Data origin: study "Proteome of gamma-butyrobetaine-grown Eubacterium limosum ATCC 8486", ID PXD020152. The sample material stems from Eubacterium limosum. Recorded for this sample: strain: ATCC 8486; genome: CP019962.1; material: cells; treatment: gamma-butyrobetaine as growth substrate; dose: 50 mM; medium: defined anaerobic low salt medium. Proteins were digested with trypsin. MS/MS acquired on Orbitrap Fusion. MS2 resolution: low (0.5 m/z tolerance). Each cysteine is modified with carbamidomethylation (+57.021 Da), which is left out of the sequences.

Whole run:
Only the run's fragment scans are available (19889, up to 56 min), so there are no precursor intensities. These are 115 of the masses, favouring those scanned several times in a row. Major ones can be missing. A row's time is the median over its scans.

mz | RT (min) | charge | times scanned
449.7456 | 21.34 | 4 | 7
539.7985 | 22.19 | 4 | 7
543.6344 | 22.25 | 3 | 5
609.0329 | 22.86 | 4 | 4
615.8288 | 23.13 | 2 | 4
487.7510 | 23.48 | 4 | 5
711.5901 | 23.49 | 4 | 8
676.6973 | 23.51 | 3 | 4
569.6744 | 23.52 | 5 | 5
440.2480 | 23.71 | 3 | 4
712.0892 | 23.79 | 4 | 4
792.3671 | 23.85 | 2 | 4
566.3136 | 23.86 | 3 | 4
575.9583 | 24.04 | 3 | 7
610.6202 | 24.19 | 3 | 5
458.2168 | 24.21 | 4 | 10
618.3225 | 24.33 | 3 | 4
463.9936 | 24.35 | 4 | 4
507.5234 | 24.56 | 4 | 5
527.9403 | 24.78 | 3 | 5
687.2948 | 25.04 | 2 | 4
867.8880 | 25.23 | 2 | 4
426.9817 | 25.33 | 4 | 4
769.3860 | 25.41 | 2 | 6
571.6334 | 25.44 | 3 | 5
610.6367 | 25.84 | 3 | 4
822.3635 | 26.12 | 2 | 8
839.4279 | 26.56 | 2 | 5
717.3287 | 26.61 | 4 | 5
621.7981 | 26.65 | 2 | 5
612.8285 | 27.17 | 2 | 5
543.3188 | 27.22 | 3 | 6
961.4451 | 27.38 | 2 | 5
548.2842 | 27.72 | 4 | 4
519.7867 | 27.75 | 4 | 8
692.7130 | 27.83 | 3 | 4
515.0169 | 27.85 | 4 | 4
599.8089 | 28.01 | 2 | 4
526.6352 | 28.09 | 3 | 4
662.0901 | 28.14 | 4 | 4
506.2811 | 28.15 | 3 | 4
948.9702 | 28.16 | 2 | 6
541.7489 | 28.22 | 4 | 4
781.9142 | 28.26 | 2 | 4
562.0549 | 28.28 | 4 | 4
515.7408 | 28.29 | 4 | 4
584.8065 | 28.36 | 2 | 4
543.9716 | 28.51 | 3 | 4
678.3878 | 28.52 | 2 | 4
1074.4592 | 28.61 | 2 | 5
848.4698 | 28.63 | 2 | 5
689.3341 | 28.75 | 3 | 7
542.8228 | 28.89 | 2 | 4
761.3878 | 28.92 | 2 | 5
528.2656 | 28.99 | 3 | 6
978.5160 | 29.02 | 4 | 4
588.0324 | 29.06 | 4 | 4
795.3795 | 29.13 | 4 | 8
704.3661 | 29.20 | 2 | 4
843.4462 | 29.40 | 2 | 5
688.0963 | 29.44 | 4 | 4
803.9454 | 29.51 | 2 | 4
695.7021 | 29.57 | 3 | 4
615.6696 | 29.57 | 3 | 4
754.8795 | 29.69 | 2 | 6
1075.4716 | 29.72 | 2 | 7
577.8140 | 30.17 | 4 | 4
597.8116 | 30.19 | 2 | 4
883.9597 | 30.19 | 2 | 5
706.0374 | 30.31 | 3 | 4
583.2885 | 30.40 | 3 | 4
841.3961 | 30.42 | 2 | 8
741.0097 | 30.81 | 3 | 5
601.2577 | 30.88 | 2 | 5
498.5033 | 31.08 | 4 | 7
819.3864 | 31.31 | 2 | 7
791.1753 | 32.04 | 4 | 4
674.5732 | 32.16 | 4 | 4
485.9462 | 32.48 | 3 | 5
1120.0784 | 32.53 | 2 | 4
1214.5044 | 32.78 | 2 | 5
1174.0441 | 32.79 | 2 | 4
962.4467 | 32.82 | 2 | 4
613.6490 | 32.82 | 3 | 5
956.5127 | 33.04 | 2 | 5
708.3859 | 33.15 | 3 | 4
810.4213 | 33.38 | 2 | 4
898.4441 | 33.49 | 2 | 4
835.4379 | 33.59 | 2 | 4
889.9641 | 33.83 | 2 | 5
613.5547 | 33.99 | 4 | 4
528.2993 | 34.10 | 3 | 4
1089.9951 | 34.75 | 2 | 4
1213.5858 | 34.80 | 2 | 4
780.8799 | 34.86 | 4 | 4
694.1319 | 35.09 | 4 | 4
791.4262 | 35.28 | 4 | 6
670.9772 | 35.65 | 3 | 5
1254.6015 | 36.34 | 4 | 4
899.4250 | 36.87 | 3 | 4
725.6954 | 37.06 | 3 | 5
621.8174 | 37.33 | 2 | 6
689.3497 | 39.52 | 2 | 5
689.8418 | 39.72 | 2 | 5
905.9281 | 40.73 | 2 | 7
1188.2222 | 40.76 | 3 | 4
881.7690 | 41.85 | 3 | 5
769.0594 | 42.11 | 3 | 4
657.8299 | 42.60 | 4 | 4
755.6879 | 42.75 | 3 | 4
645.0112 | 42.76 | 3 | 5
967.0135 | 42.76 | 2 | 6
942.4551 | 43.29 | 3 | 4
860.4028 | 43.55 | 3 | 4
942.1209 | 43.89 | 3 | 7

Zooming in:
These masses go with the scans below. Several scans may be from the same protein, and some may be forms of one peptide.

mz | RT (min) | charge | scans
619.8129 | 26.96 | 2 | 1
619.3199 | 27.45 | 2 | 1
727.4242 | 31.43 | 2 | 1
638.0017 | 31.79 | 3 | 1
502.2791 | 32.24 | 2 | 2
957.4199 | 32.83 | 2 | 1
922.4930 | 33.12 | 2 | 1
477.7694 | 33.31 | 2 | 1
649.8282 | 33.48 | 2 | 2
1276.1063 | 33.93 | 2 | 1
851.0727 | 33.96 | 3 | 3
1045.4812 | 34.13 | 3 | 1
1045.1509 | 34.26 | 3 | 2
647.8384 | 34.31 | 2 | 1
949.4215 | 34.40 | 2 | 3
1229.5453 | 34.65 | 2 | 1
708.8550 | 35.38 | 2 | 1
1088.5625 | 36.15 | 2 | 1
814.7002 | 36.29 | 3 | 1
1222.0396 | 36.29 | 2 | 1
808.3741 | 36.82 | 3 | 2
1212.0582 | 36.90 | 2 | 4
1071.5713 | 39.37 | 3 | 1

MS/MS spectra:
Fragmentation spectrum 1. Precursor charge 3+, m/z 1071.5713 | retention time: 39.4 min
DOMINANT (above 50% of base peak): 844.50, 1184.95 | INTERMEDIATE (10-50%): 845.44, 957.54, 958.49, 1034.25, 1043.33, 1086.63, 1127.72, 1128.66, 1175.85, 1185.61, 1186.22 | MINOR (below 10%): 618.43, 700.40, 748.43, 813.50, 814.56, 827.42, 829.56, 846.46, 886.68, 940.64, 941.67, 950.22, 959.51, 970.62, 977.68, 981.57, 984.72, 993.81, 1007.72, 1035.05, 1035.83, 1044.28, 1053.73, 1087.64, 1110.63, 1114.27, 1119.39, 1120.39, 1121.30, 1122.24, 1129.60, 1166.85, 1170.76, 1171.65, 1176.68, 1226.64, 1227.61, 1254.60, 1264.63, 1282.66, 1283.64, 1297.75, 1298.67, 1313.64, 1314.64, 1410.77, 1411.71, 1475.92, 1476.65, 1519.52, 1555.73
Peptide: unknown

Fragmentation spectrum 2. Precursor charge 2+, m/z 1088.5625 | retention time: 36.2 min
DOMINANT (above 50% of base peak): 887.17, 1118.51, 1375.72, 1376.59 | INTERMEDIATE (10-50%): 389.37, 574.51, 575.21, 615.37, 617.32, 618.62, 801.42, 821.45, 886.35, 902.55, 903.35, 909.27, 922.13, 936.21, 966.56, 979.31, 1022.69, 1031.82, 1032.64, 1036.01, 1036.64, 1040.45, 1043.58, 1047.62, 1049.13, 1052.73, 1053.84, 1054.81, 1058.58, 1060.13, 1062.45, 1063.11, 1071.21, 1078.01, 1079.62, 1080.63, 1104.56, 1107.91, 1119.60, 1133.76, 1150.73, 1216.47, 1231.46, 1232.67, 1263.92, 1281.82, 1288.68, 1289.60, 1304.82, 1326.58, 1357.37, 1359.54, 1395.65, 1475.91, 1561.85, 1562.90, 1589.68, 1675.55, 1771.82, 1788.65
Peptide: FGEAPISVSGIGEDTVDLTIR (99%)
Annotation: 389.37: y3; 617.32: y5; 1118.51: y10; 1288.68: y12; 1375.72: y13; 1561.85: y15; 1771.82: y17; 886.35: y17 2+; 922.13: y18 2+; 615.37: b6; 801.42: b8; 1058.58: b11; 1359.54: b14; 1043.58: y9-H2O; 1079.62: parent-H2O 2+; 1119.60: y10 13C; 1289.60: y12 13C; 1376.59: y13 13C; 1562.90: y15 13C

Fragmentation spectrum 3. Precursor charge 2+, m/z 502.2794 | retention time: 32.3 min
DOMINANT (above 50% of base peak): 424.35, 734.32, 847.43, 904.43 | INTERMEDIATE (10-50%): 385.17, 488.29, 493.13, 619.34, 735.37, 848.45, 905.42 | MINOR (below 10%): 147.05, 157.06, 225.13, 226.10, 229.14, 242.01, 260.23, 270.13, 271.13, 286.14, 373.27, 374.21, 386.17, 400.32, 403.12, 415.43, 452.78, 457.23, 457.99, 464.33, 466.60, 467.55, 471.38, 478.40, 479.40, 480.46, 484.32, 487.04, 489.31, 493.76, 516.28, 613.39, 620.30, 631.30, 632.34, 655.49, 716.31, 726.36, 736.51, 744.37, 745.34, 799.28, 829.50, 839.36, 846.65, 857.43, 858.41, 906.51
Peptide: VGIDMDLLK (99%)
Annotation: 260.23: y2; 373.27: y3; 488.29: y4; 619.34: y5; 734.32: y6; 847.43: y7; 424.35: y7 2+; 904.43: y8; 452.78: y8 2+; 157.06: b2; 270.13: b3; 385.17: b4; 516.28: b5; 631.30: b6; 744.37: b7; 857.43: b8; 493.13: parent-H2O 2+; 374.21: y3 13C; 386.17: b4 13C; 489.31: y4 13C; 620.30: y5 13C; 632.34: b6 13C; 735.37: y6 13C; 745.34: b7 13C; 848.45: y7 13C; 858.41: b8 13C; 905.42: y8 13C

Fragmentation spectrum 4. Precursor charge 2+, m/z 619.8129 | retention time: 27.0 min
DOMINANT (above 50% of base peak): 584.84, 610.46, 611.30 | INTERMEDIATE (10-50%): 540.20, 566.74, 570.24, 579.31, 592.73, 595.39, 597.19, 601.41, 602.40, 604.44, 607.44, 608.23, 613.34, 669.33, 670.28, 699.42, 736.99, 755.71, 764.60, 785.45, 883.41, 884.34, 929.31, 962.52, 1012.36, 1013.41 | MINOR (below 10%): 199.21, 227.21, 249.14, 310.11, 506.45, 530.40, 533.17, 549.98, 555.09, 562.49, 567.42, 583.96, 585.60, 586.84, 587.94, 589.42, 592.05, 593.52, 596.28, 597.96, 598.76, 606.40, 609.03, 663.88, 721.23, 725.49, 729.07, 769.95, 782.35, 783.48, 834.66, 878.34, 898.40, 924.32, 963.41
Peptide: ILETLEN[Deamidated]DYK (95%)
Annotation: 310.11: y2; 540.20: y4; 669.33: y5; 782.35: y6; 883.41: y7; 1012.36: y8; 227.21: b2; 570.24: b5; 699.42: b6; 929.31: b8; 199.21: a2; 610.46: parent-H2O 2+; 670.28: y5 13C; 1013.41: y8 13C

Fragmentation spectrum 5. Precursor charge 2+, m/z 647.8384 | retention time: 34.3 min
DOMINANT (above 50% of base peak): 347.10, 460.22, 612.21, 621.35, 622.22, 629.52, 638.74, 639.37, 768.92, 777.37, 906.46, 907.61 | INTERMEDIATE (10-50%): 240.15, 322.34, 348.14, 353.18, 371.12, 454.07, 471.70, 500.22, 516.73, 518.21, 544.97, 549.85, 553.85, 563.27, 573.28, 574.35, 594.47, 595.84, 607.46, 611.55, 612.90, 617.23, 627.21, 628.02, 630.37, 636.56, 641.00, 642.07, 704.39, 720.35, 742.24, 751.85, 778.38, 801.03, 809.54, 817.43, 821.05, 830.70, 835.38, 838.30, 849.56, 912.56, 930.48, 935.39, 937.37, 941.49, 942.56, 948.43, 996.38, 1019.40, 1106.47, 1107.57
Peptide: TSSIEGFLLGDR (99%)
Annotation: 347.10: y3; 460.22: y4; 573.28: y5; 720.35: y6; 777.37: y7; 906.46: y8; 1019.40: y9; 1106.47: y10; 553.85: y10 2+; 518.21: b5; 835.38: b8; 948.43: b9; 371.12: b4-H2O; 500.22: b5-H2O; 817.43: b8-H2O; 930.48: b9-H2O; 638.74: parent-H2O 2+; 574.35: y5 13C; 778.38: y7 13C; 907.61: y8 13C; 1107.57: y10 13C

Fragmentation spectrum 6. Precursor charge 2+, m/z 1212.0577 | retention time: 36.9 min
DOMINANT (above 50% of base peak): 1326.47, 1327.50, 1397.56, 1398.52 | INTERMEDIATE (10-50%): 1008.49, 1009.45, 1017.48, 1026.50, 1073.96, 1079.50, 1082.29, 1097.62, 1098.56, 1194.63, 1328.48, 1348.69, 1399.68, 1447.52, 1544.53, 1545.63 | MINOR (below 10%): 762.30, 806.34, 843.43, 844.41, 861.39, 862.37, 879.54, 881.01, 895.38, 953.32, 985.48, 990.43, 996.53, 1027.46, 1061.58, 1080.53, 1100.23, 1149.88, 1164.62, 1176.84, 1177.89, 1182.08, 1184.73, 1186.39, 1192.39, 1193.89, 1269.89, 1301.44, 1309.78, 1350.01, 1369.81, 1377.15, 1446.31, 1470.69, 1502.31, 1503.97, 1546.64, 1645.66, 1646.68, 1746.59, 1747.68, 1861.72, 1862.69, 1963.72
Peptide: YIIATDTTFAPFEFEDESGNR (99%)
Annotation: 806.34: y7; 953.32: y8; 1082.29: y9; 1326.47: y11; 1397.56: y12; 1544.53: y13; 1645.66: y14; 1017.48: y18 2+; 1073.96: y19 2+; 879.54: b8; 1026.50: b9; 1097.62: b10; 1194.63: b11; 1470.69: b13; 861.39: b8-H2O; 862.37: b8-NH3; 1008.49: b9-H2O; 1079.50: b10-H2O; 1861.72: y16 or b16; 1027.46: b9 13C; 1080.53: b10-H2O 13C; 1098.56: b10 13C; 1327.50: y11 13C; 1398.52: y12 13C; 1545.63: y13 13C; 1646.68: y14 13C

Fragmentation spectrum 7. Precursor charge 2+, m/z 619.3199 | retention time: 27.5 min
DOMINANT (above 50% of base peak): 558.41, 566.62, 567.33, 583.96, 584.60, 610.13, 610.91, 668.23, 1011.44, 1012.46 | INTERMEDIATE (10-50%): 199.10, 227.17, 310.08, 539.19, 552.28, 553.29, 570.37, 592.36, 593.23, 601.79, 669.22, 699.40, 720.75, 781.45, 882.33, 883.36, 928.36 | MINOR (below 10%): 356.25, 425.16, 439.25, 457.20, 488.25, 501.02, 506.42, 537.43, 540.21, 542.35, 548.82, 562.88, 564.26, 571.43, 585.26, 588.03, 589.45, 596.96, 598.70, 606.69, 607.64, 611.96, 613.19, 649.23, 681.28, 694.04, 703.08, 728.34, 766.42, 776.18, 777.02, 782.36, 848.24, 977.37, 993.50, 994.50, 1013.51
Compared with scan 4, this peptide measures about 0.99 Da lighter. The peaks in common include scan 4's b2, b5, b6 and y2.
Peptide: ILETLENDYK (99%)
Annotation: 310.08: y2; 425.16: y3; 539.19: y4; 668.23: y5; 781.45: y6; 882.33: y7; 1011.44: y8; 506.42: y8 2+; 562.88: y9 2+; 227.17: b2; 356.25: b3; 457.20: b4; 570.37: b5; 699.40: b6; 928.36: b8; 993.50: y8-H2O; 439.25: b4-H2O; 552.28: b5-H2O; 681.28: b6-H2O; 199.10: a2; 542.35: a5; 610.13: parent-H2O 2+; 540.21: y4 13C; 553.29: b5-H2O 13C; 571.43: b5 13C; 669.22: y5 13C; 782.36: y6 13C; 883.36: y7 13C; 994.50: y8-H2O 13C; 1012.46: y8 13C

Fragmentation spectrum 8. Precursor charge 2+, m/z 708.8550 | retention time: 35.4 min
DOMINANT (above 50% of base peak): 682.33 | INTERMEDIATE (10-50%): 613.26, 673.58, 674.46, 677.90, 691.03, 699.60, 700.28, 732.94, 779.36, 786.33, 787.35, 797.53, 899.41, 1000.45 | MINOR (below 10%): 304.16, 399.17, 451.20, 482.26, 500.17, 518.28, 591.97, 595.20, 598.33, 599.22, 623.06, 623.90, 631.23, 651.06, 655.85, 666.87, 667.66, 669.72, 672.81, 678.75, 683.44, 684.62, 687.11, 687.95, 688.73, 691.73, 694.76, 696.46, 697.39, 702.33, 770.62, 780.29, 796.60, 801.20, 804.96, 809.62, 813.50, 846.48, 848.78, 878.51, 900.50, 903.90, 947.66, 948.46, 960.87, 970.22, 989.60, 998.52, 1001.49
Peptide: TDSLTLSTFFER (99%)
Annotation: 451.20: y3; 598.33: y4; 786.33: y6; 899.41: y7; 1000.45: y8; 518.28: b5; 631.23: b6; 682.33: y5-NH3; 399.17: b4-H2O; 500.17: b5-H2O; 613.26: b6-H2O; 699.60: parent-H2O 2+; 599.22: y4 13C; 683.44: y5-NH3 13C; 787.35: y6 13C; 900.50: y7 13C; 1001.49: y8 13C

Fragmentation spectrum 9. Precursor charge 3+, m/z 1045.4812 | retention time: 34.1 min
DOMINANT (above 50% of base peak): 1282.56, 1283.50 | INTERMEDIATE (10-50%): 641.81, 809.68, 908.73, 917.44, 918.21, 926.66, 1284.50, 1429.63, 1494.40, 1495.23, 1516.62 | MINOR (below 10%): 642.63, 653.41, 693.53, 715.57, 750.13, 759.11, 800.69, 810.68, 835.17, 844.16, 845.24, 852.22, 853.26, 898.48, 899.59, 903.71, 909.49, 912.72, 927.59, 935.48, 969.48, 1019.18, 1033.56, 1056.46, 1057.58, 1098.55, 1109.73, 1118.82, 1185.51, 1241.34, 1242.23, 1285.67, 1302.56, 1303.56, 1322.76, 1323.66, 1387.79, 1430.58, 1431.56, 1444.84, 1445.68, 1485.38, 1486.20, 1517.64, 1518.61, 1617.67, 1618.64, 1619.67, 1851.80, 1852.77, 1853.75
Peptide: no peptide assigned

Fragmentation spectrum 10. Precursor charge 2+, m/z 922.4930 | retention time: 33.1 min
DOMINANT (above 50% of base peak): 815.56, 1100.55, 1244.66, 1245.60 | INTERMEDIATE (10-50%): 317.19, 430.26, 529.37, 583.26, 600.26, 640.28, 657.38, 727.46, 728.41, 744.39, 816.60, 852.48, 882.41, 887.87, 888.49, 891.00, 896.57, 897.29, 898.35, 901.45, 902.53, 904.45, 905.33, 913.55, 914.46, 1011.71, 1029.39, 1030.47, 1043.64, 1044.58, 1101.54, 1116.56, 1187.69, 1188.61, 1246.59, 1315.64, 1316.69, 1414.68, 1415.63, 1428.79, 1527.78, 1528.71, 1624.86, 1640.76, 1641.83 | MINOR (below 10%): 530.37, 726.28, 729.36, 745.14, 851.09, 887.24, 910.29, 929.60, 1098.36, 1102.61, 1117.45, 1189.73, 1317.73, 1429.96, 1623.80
Peptide: NVSDLAGSGDISAQVLLGK (99%)
Annotation: 317.19: y3; 430.26: y4; 728.41: y7; 815.56: y8; 1043.64: y10; 1100.55: y11; 1187.69: y12; 1244.66: y13; 1315.64: y14; 1428.79: y15; 600.26: b6; 744.39: b8; 1029.39: b11; 1116.56: b12; 1414.68: b15; 1527.78: b16; 1640.76: b17; 583.26: b6-NH3; 640.28: b7-NH3; 726.28: b8-H2O; 727.46: b8-NH3; 1098.36: b12-H2O; 1623.80: b17-NH3; 529.37: y5 or b5; 657.38: y6 or b7; 913.55: parent-H2O 2+; 729.36: y7 13C; 816.60: y8 13C; 1030.47: b11 13C; 1101.54: y11 13C; 1117.45: b12 13C; 1188.61: y12 13C; 1245.60: y13 13C; 1316.69: y14 13C; 1429.96: y15 13C; 1624.86: b17-NH3 13C

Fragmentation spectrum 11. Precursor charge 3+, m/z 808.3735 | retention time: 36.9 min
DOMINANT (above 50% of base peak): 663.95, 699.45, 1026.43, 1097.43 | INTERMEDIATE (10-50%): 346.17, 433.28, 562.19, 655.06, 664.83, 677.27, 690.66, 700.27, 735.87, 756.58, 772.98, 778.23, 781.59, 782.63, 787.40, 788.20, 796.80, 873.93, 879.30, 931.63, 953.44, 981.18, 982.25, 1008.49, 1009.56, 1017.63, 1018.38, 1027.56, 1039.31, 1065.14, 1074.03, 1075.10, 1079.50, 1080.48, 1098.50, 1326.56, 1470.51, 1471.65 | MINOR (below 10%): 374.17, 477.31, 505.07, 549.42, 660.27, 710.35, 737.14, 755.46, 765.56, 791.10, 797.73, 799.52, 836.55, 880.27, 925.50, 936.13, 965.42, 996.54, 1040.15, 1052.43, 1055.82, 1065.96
The same neutral mass as scan 6, at another charge and at about the same time. Recurring here: scan 6's b8, b9, b10, b13, y8, y11, y18 2+ and y19 2+.
Peptide: YIIATDTTFAPFEFEDESGNR (99%)
Annotation: 346.17: y3; 433.28: y4; 953.44: y8; 477.31: y8 2+; 1326.56: y11; 663.95: y11 2+; 699.45: y12 2+; 772.98: y13 2+; 982.25: y17 2+; 1017.63: y18 2+; 1074.03: y19 2+; 778.23: b7; 879.30: b8; 1026.43: b9; 1097.43: b10; 549.42: b10 2+; 1470.51: b13; 735.87: b13 2+; 1039.31: b18 2+; 788.20: y7-H2O; 936.13: y8-NH3; 1079.50: b10-H2O; 562.19: y5 or b5; 660.27: y6-NH3 or b6-NH3; 677.27: y6 or b6; 873.93: y15 2+ or b15 2+; 931.63: y16 2+ or b16 2+; 1008.49: b9-H2O or y18-H2O 2+; 1027.56: b9 13C; 1080.48: b10-H2O 13C; 1098.50: b10 13C; 1471.65: b13 13C

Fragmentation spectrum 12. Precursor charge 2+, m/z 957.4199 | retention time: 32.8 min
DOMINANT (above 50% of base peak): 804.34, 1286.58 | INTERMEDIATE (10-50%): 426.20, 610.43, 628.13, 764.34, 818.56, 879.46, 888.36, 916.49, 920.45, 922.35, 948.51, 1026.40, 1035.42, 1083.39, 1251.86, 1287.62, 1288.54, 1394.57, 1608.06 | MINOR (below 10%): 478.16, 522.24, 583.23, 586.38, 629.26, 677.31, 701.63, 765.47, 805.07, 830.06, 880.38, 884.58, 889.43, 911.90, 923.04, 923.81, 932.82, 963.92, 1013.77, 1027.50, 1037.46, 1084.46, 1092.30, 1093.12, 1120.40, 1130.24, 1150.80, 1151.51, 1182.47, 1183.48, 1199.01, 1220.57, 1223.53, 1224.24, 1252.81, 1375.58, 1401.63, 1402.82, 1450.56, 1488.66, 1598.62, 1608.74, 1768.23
Peptide: YDFSDPYFDSGVGM[Oxidation]AVK (99%)
Annotation: 677.31: y7; 764.34: y8; 879.46: y9; 1026.40: y10; 1286.58: y12; 1401.63: y13; 1488.66: y14; 818.56: y15 2+; 426.20: b3; 628.13: b5; 888.36: b7; 1035.42: b8; 1450.56: b13; 586.38: y11-H2O 2+; 1375.58: b12-H2O; 948.51: parent-H2O 2+; 629.26: b5 13C; 765.47: y8 13C; 880.38: y9 13C; 889.43: b7 13C; 1027.50: y10 13C; 1287.62: y12 13C; 1402.82: y13 13C

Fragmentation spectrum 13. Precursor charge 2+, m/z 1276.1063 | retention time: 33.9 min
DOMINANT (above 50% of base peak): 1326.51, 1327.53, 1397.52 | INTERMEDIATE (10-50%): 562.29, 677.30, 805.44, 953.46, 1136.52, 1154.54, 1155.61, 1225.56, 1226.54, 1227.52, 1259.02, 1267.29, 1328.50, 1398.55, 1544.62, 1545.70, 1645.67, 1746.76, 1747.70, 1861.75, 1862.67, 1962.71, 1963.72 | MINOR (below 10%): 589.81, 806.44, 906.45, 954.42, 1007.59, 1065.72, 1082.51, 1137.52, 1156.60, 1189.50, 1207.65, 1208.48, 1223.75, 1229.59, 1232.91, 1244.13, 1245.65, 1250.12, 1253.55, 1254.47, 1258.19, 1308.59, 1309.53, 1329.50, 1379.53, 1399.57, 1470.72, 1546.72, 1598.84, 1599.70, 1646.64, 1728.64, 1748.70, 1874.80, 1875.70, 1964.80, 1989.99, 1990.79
Relative to scan 6, this peptide measures about 128.10 Da heavier. Shared peaks include that scan's y8, y9, y11, y12, y13 and y14. Moved by the same mass: that scan's b8 to 1007.59 (b9 here), b9 to 1154.54 (b10 here), b10 to 1225.56 (b11 here), b13 to 1598.84 (b14 here).
Peptide: KYIIATDTTFAPFEFEDESGNR (99%)
Annotation: 562.29: y5; 677.30: y6; 953.46: y8; 1082.51: y9; 1229.59: y10; 1326.51: y11; 1397.52: y12; 1544.62: y13; 1645.67: y14; 1746.76: y15; 1861.75: y16; 1962.71: y17; 805.44: b7; 906.45: b8; 1007.59: b9; 1154.54: b10; 1225.56: b11; 1598.84: b14; 1874.80: b16; 1989.99: b17; 1308.59: y11-H2O; 1309.53: y11-NH3; 1379.53: y12-H2O; 1728.64: y15-H2O; 1136.52: b10-H2O; 1207.65: b11-H2O; 1208.48: b11-NH3; 1267.29: parent-H2O 2+; 806.44: b7 13C; 954.42: y8 13C; 1155.61: b10 13C; 1226.54: b11 13C; 1327.53: y11 13C; 1398.55: y12 13C; 1545.70: y13 13C; 1646.64: y14 13C; 1747.70: y15 13C; 1862.67: y16 13C; 1875.70: b16 13C; 1963.72: y17 13C

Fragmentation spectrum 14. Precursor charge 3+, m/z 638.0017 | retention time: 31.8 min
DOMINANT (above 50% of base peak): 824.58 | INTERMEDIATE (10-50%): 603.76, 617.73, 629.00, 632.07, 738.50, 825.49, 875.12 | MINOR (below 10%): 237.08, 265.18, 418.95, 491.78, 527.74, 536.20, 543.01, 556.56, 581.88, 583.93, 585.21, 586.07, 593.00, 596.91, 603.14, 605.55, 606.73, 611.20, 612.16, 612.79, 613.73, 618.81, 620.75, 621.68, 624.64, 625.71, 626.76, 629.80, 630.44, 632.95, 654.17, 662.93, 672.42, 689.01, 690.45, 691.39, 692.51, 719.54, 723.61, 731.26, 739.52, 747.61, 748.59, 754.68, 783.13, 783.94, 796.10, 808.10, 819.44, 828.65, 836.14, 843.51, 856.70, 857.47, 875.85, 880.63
Peptide: YTGDVKPGQFFEVSLPK (99%)
Annotation: 672.42: y6; 819.44: y7; 738.50: y13 2+; 824.58: y15 2+; 875.12: y16 2+; 265.18: b2; 536.20: b5; 237.08: a2; 612.16: b11-H2O 2+ or b11-NH3 2+; 632.07: parent-H2O 3+

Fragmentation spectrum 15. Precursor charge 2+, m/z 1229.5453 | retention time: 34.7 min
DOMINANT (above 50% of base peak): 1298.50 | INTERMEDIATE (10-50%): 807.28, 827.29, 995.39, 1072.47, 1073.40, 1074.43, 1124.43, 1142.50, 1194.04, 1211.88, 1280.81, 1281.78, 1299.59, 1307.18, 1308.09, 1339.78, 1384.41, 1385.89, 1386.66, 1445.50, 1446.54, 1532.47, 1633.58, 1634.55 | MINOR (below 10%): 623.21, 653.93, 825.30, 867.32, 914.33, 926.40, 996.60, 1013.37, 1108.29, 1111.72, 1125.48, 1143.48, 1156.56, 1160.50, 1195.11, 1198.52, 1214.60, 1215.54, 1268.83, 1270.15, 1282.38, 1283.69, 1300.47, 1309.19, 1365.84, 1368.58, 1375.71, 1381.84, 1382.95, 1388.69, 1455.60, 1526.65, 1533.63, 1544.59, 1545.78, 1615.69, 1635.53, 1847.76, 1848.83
Peptide: DQYGFTITSFPESANM[Oxidation]YEDVK (90%)
Annotation: 914.33: y7; 1072.47: y9; 1298.50: y11; 1445.50: y12; 1532.47: y13; 1633.58: y14; 1847.76: y16; 825.30: b7; 926.40: b8; 1013.37: b9; 1160.50: b10; 1544.59: b14; 1615.69: y14-H2O; 807.28: b7-H2O; 995.39: b9-H2O; 1142.50: b10-H2O; 1368.58: b12-H2O; 1455.60: b13-H2O; 1526.65: b14-H2O; 1299.59: y11 13C; 1446.54: y12 13C; 1533.63: y13 13C; 1545.78: b14 13C; 1634.55: y14 13C; 1848.83: y16 13C

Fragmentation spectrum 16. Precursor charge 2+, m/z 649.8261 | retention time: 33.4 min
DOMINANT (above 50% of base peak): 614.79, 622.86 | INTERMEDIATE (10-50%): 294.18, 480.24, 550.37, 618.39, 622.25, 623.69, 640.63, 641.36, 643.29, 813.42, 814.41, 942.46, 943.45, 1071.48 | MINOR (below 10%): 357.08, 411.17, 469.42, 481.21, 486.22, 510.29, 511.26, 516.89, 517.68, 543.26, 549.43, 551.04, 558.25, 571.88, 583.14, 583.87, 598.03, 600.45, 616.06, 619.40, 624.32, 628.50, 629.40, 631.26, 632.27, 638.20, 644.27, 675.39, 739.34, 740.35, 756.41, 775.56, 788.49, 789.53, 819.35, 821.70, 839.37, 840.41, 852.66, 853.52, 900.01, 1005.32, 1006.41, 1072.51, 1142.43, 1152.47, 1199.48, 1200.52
Peptide: VGAEEGLYWFK (99%)
Annotation: 294.18: y2; 480.24: y3; 643.29: y4; 756.41: y5; 813.42: y6; 942.46: y7; 1071.48: y8; 571.88: y9 2+; 1199.48: y10; 357.08: b4; 486.22: b5; 543.26: b6; 819.35: b8; 1152.47: b10; 739.34: y5-NH3; 640.63: parent-H2O 2+; 481.21: y3 13C; 644.27: y4 13C; 814.41: y6 13C; 943.45: y7 13C; 1072.51: y8 13C; 1200.52: y10 13C

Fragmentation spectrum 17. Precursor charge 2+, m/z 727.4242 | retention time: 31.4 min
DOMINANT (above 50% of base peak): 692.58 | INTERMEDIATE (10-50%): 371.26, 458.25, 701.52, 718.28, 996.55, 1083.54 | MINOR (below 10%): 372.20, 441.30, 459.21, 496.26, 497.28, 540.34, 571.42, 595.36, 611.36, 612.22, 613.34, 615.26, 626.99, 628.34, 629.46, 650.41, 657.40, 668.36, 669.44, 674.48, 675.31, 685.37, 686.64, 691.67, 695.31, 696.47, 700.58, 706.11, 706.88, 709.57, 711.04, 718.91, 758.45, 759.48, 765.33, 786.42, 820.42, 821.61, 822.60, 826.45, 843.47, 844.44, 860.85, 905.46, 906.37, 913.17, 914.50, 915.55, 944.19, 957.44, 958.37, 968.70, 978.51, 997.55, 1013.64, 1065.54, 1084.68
Peptide: DIIVVAGGTGLSPVR (99%)
Annotation: 371.26: y3; 458.25: y4; 628.34: y6; 786.42: y8; 843.47: y9; 914.50: y10; 540.34: b5; 668.36: b7; 996.55: b11; 1083.54: b12; 650.41: b7-H2O; 978.51: b11-H2O; 1065.54: b12-H2O; 718.28: parent-H2O 2+; 372.20: y3 13C; 459.21: y4 13C; 629.46: y6 13C; 669.44: b7 13C; 844.44: y9 13C; 915.55: y10 13C; 997.55: b11 13C; 1084.68: b12 13C

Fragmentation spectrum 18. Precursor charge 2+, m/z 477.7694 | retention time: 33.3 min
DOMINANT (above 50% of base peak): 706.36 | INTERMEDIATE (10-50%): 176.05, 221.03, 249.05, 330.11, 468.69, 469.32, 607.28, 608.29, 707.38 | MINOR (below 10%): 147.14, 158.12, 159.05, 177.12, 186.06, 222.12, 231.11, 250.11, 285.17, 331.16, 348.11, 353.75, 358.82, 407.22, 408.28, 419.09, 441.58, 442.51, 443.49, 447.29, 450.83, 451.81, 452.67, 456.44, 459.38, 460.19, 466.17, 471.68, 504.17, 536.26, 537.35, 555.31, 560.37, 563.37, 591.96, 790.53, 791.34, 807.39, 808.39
Peptide: FTVAEFLK (99%)
Annotation: 407.22: y3; 536.26: y4; 607.28: y5; 706.36: y6; 353.75: y6 2+; 807.39: y7; 249.05: b2; 808.39: b7; 231.11: b2-H2O; 330.11: b3-H2O; 791.34: b7-NH3; 221.03: a2; 468.69: parent-H2O 2+; 537.35: y4 13C; 608.29: y5 13C; 707.38: y6 13C

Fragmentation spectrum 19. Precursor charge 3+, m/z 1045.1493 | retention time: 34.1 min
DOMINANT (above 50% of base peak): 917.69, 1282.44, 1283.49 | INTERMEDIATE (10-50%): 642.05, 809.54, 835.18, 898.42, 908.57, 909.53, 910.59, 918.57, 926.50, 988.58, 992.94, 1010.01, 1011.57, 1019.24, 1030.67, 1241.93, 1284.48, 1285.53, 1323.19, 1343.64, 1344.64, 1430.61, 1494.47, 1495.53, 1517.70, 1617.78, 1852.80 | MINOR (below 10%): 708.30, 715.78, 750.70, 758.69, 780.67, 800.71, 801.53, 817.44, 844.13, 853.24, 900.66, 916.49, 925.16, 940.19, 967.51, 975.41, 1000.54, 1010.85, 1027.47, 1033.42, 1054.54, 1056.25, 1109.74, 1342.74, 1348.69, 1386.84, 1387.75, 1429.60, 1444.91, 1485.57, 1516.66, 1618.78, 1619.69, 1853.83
Peptide: YAESIKDQYGFTITSFPESANMYEDVK (99%)
Annotation: 898.42: y7; 1056.25: y9; 1282.44: y11; 642.05: y11 2+; 1429.60: y12; 916.49: y16 2+; 967.51: y25 3+; 853.24: b15 2+; 926.50: b16 2+; 975.41: b17 2+; 1444.91: b25 2+; 1494.47: b26 2+; 844.13: b15-H2O 2+; 917.69: b16-H2O 2+; 1030.67: b18-H2O 2+; 1109.74: b20-H2O 2+; 809.54: y14 2+ or b14 2+; 1516.66: y13 or b13; 1617.78: b14 or y14

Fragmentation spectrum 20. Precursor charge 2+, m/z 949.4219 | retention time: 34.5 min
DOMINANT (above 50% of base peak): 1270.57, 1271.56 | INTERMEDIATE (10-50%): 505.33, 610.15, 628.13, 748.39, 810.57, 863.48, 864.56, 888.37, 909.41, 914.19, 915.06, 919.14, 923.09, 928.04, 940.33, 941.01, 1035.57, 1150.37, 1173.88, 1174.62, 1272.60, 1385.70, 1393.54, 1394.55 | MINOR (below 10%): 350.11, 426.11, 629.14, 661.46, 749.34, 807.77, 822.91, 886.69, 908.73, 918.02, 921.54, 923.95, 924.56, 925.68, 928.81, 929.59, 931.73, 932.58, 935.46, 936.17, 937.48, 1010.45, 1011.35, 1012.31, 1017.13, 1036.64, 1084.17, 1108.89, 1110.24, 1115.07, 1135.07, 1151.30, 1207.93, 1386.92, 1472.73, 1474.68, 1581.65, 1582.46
Against scan 12, the neutral mass is about 16.00 Da lighter. Shared peaks include scan 12's b3, b5, b7 and b8. Shifted by that mass: that scan's y7 to 661.46, y8 to 748.39, y9 to 863.48, y10 to 1010.45, y12 to 1270.57.
Peptide: YDFSDPYFDSGVGMAVK (99%)
Annotation: 505.33: y5; 661.46: y7; 748.39: y8; 863.48: y9; 1010.45: y10; 1270.57: y12; 1385.70: y13; 1472.73: y14; 810.57: y15 2+; 426.11: b3; 628.13: b5; 888.37: b7; 1035.57: b8; 1150.37: b9; 1393.54: b12; 1581.65: b14; 610.15: b5-H2O; 940.33: parent-H2O 2+; 629.14: b5 13C; 749.34: y8 13C; 1011.35: y10 13C; 1036.64: b8 13C; 1151.30: b9 13C; 1271.56: y12 13C; 1394.55: b12 13C; 1582.46: b14 13C

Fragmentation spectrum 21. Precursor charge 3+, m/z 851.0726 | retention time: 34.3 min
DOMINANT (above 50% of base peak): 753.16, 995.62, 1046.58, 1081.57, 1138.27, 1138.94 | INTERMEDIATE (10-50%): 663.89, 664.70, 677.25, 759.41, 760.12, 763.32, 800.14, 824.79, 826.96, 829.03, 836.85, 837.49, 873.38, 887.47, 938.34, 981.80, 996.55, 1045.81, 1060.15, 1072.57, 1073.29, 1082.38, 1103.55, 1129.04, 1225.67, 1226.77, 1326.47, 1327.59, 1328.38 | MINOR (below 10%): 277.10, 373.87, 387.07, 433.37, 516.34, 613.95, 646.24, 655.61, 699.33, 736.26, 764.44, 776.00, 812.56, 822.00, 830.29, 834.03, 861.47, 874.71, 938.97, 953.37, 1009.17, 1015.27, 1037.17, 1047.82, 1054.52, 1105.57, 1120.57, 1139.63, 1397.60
Peptide: unknown

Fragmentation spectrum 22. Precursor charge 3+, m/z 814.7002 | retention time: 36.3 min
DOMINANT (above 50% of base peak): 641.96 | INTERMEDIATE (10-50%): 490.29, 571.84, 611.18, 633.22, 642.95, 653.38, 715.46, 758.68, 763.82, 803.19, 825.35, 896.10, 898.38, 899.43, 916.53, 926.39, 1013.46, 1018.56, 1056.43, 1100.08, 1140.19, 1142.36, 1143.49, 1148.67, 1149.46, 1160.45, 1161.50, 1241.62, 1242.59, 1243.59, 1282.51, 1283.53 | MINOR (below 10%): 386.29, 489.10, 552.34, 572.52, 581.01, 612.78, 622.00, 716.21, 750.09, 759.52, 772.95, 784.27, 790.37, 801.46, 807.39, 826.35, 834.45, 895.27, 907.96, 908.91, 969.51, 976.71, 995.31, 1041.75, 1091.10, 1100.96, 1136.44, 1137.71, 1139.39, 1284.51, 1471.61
Relative to scan 15, the neutral mass is about 16.00 Da lighter. Recurring here: scan 15's b7, b8, b9 and b10. Moved by the same mass: that scan's y7 to 898.38, y9 to 1056.43, y11 to 1282.51.
Peptide: DQYGFTITSFPESANMYEDVK (99%)
Annotation: 490.29: y4; 653.38: y5; 784.27: y6; 898.38: y7; 969.51: y8; 1056.43: y9; 1282.51: y11; 641.96: y11 2+; 715.46: y12 2+; 758.68: y13 2+; 916.53: y16 2+; 1018.56: y18 2+; 1100.08: y19 2+; 611.18: b5; 825.35: b7; 926.39: b8; 1013.46: b9; 1160.45: b10; 581.01: b10 2+; 772.95: b14 2+; 895.27: b16 2+; 1148.67: b20 2+; 1091.10: y19-H2O 2+; 807.39: b7-H2O; 571.84: b10-H2O 2+; 763.82: b14-H2O 2+; 1139.39: b20-H2O 2+; 633.22: y11-NH3 2+ or y11-H2O 2+; 826.35: b7 13C; 899.43: y7 13C; 1161.50: b10 13C; 1283.53: y11 13C

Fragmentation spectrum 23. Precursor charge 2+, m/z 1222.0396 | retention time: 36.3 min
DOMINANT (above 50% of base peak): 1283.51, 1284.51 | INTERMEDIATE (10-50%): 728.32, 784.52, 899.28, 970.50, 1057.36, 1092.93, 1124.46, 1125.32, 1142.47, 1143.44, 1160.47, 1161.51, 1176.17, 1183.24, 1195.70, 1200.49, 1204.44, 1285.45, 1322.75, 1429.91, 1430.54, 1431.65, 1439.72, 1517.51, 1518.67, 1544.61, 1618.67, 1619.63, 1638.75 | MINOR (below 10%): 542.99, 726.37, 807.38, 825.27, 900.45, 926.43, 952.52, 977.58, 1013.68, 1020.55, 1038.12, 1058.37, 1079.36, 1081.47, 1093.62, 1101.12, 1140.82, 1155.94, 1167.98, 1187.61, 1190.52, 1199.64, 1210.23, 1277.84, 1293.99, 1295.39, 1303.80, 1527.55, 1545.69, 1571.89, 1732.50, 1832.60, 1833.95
Compared with scan 22, the neutral mass is about 0.99 Da heavier. Shared peaks include scan 22's b7, b8 and b10.
Peptide: DQYGFTITSFPESAN[Deamidated]MYEDVK (90%)
Annotation: 899.28: y7; 970.50: y8; 1057.36: y9; 1283.51: y11; 1430.54: y12; 1517.51: y13; 1618.67: y14; 825.27: b7; 926.43: b8; 1160.47: b10; 1544.61: b14; 807.38: b7-H2O; 1142.47: b10-H2O; 1527.55: b14-NH3; 900.45: y7 13C; 1058.37: y9 13C; 1161.51: b10 13C; 1284.51: y11 13C; 1431.65: y12 13C; 1518.67: y13 13C; 1545.69: b14 13C; 1619.63: y14 13C

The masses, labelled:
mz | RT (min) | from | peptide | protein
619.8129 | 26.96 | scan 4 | ILETLEN[Deamidated]DYK | Sel1 repeat family protein (A0AAC9QTT3)
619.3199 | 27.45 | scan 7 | ILETLENDYK | Sel1 repeat family protein (A0AAC9QTT3)
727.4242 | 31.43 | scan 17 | DIIVVAGGTGLSPVR | Anaerobic sulfite reductase subunit B (A0AAC9W4I8)
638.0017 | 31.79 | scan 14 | YTGDVKPGQFFEVSLPK | Anaerobic sulfite reductase subunit B (A0AAC9W4I8)
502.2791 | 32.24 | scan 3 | VGIDMDLLK | Glutamine ABC transporter substrate-binding protein (A0AAC9QTI4)
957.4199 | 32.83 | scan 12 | YDFSDPYFDSGVGM[Oxidation]AVK | Glutamine ABC transporter substrate-binding protein (A0AAC9QTI4)
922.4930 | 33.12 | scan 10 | NVSDLAGSGDISAQVLLGK | Sel1 repeat family protein (A0AAC9QTT3)
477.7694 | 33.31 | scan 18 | FTVAEFLK | Anaerobic sulfite reductase subunit B (A0AAC9W4I8)
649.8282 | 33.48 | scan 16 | VGAEEGLYWFK | Sel1 repeat family protein (A0AAC9QTT3)
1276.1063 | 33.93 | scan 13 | KYIIATDTTFAPFEFEDESGNR | Glutamine ABC transporter substrate-binding protein (A0AAC9QTI4)
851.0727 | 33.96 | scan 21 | unknown | -
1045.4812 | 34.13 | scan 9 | unknown | -
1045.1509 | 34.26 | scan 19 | YAESIKDQYGFTITSFPESANMYEDVK | Glutamine ABC transporter substrate-binding protein (A0AAC9QTI4)
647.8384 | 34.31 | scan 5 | TSSIEGFLLGDR | putP
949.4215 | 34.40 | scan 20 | YDFSDPYFDSGVGMAVK | Glutamine ABC transporter substrate-binding protein (A0AAC9QTI4)
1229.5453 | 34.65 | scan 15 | DQYGFTITSFPESANM[Oxidation]YEDVK | Glutamine ABC transporter substrate-binding protein (A0AAC9QTI4)
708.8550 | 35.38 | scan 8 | TDSLTLSTFFER | putP
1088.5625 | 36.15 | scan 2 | FGEAPISVSGIGEDTVDLTIR | Anaerobic sulfite reductase subunit B (A0AAC9W4I8)
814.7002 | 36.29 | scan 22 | DQYGFTITSFPESANMYEDVK | Glutamine ABC transporter substrate-binding protein (A0AAC9QTI4)
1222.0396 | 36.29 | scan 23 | DQYGFTITSFPESAN[Deamidated]MYEDVK | Glutamine ABC transporter substrate-binding protein (A0AAC9QTI4)
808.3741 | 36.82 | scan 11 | YIIATDTTFAPFEFEDESGNR | Glutamine ABC transporter substrate-binding protein (A0AAC9QTI4)
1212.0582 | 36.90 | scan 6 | YIIATDTTFAPFEFEDESGNR | Glutamine ABC transporter substrate-binding protein (A0AAC9QTI4)
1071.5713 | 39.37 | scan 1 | unknown | -

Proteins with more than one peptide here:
- Scans 2, 14, 17 and 18: 4 peptides of Anaerobic sulfite reductase subunit B (B2M23_16115, A0AAC9W4I8). These scans cover residues 29-66, 103-117 and 206-213 of its 263 residues.
- Scans 3, 6, 11, 12, 13, 15, 19, 20, 22 and 23: 6 peptides of Glutamine ABC transporter substrate-binding protein (B2M23_07330, A0AAC9QTI4). These scans cover residues 37-67, 113-129 and 157-183 of its 259 residues.
- Scans 4, 7, 10 and 16: 3 peptides of Sel1 repeat family protein (B2M23_07945, A0AAC9QTT3). These scans cover residues 83-92, 147-165 and 175-185 of its 337 residues.
- Scans 5 and 8: 2 peptides of Sodium/proline symporter (putP, A0AAC9QW42). These scans cover residues 30-41 and 105-116 of its 491 residues.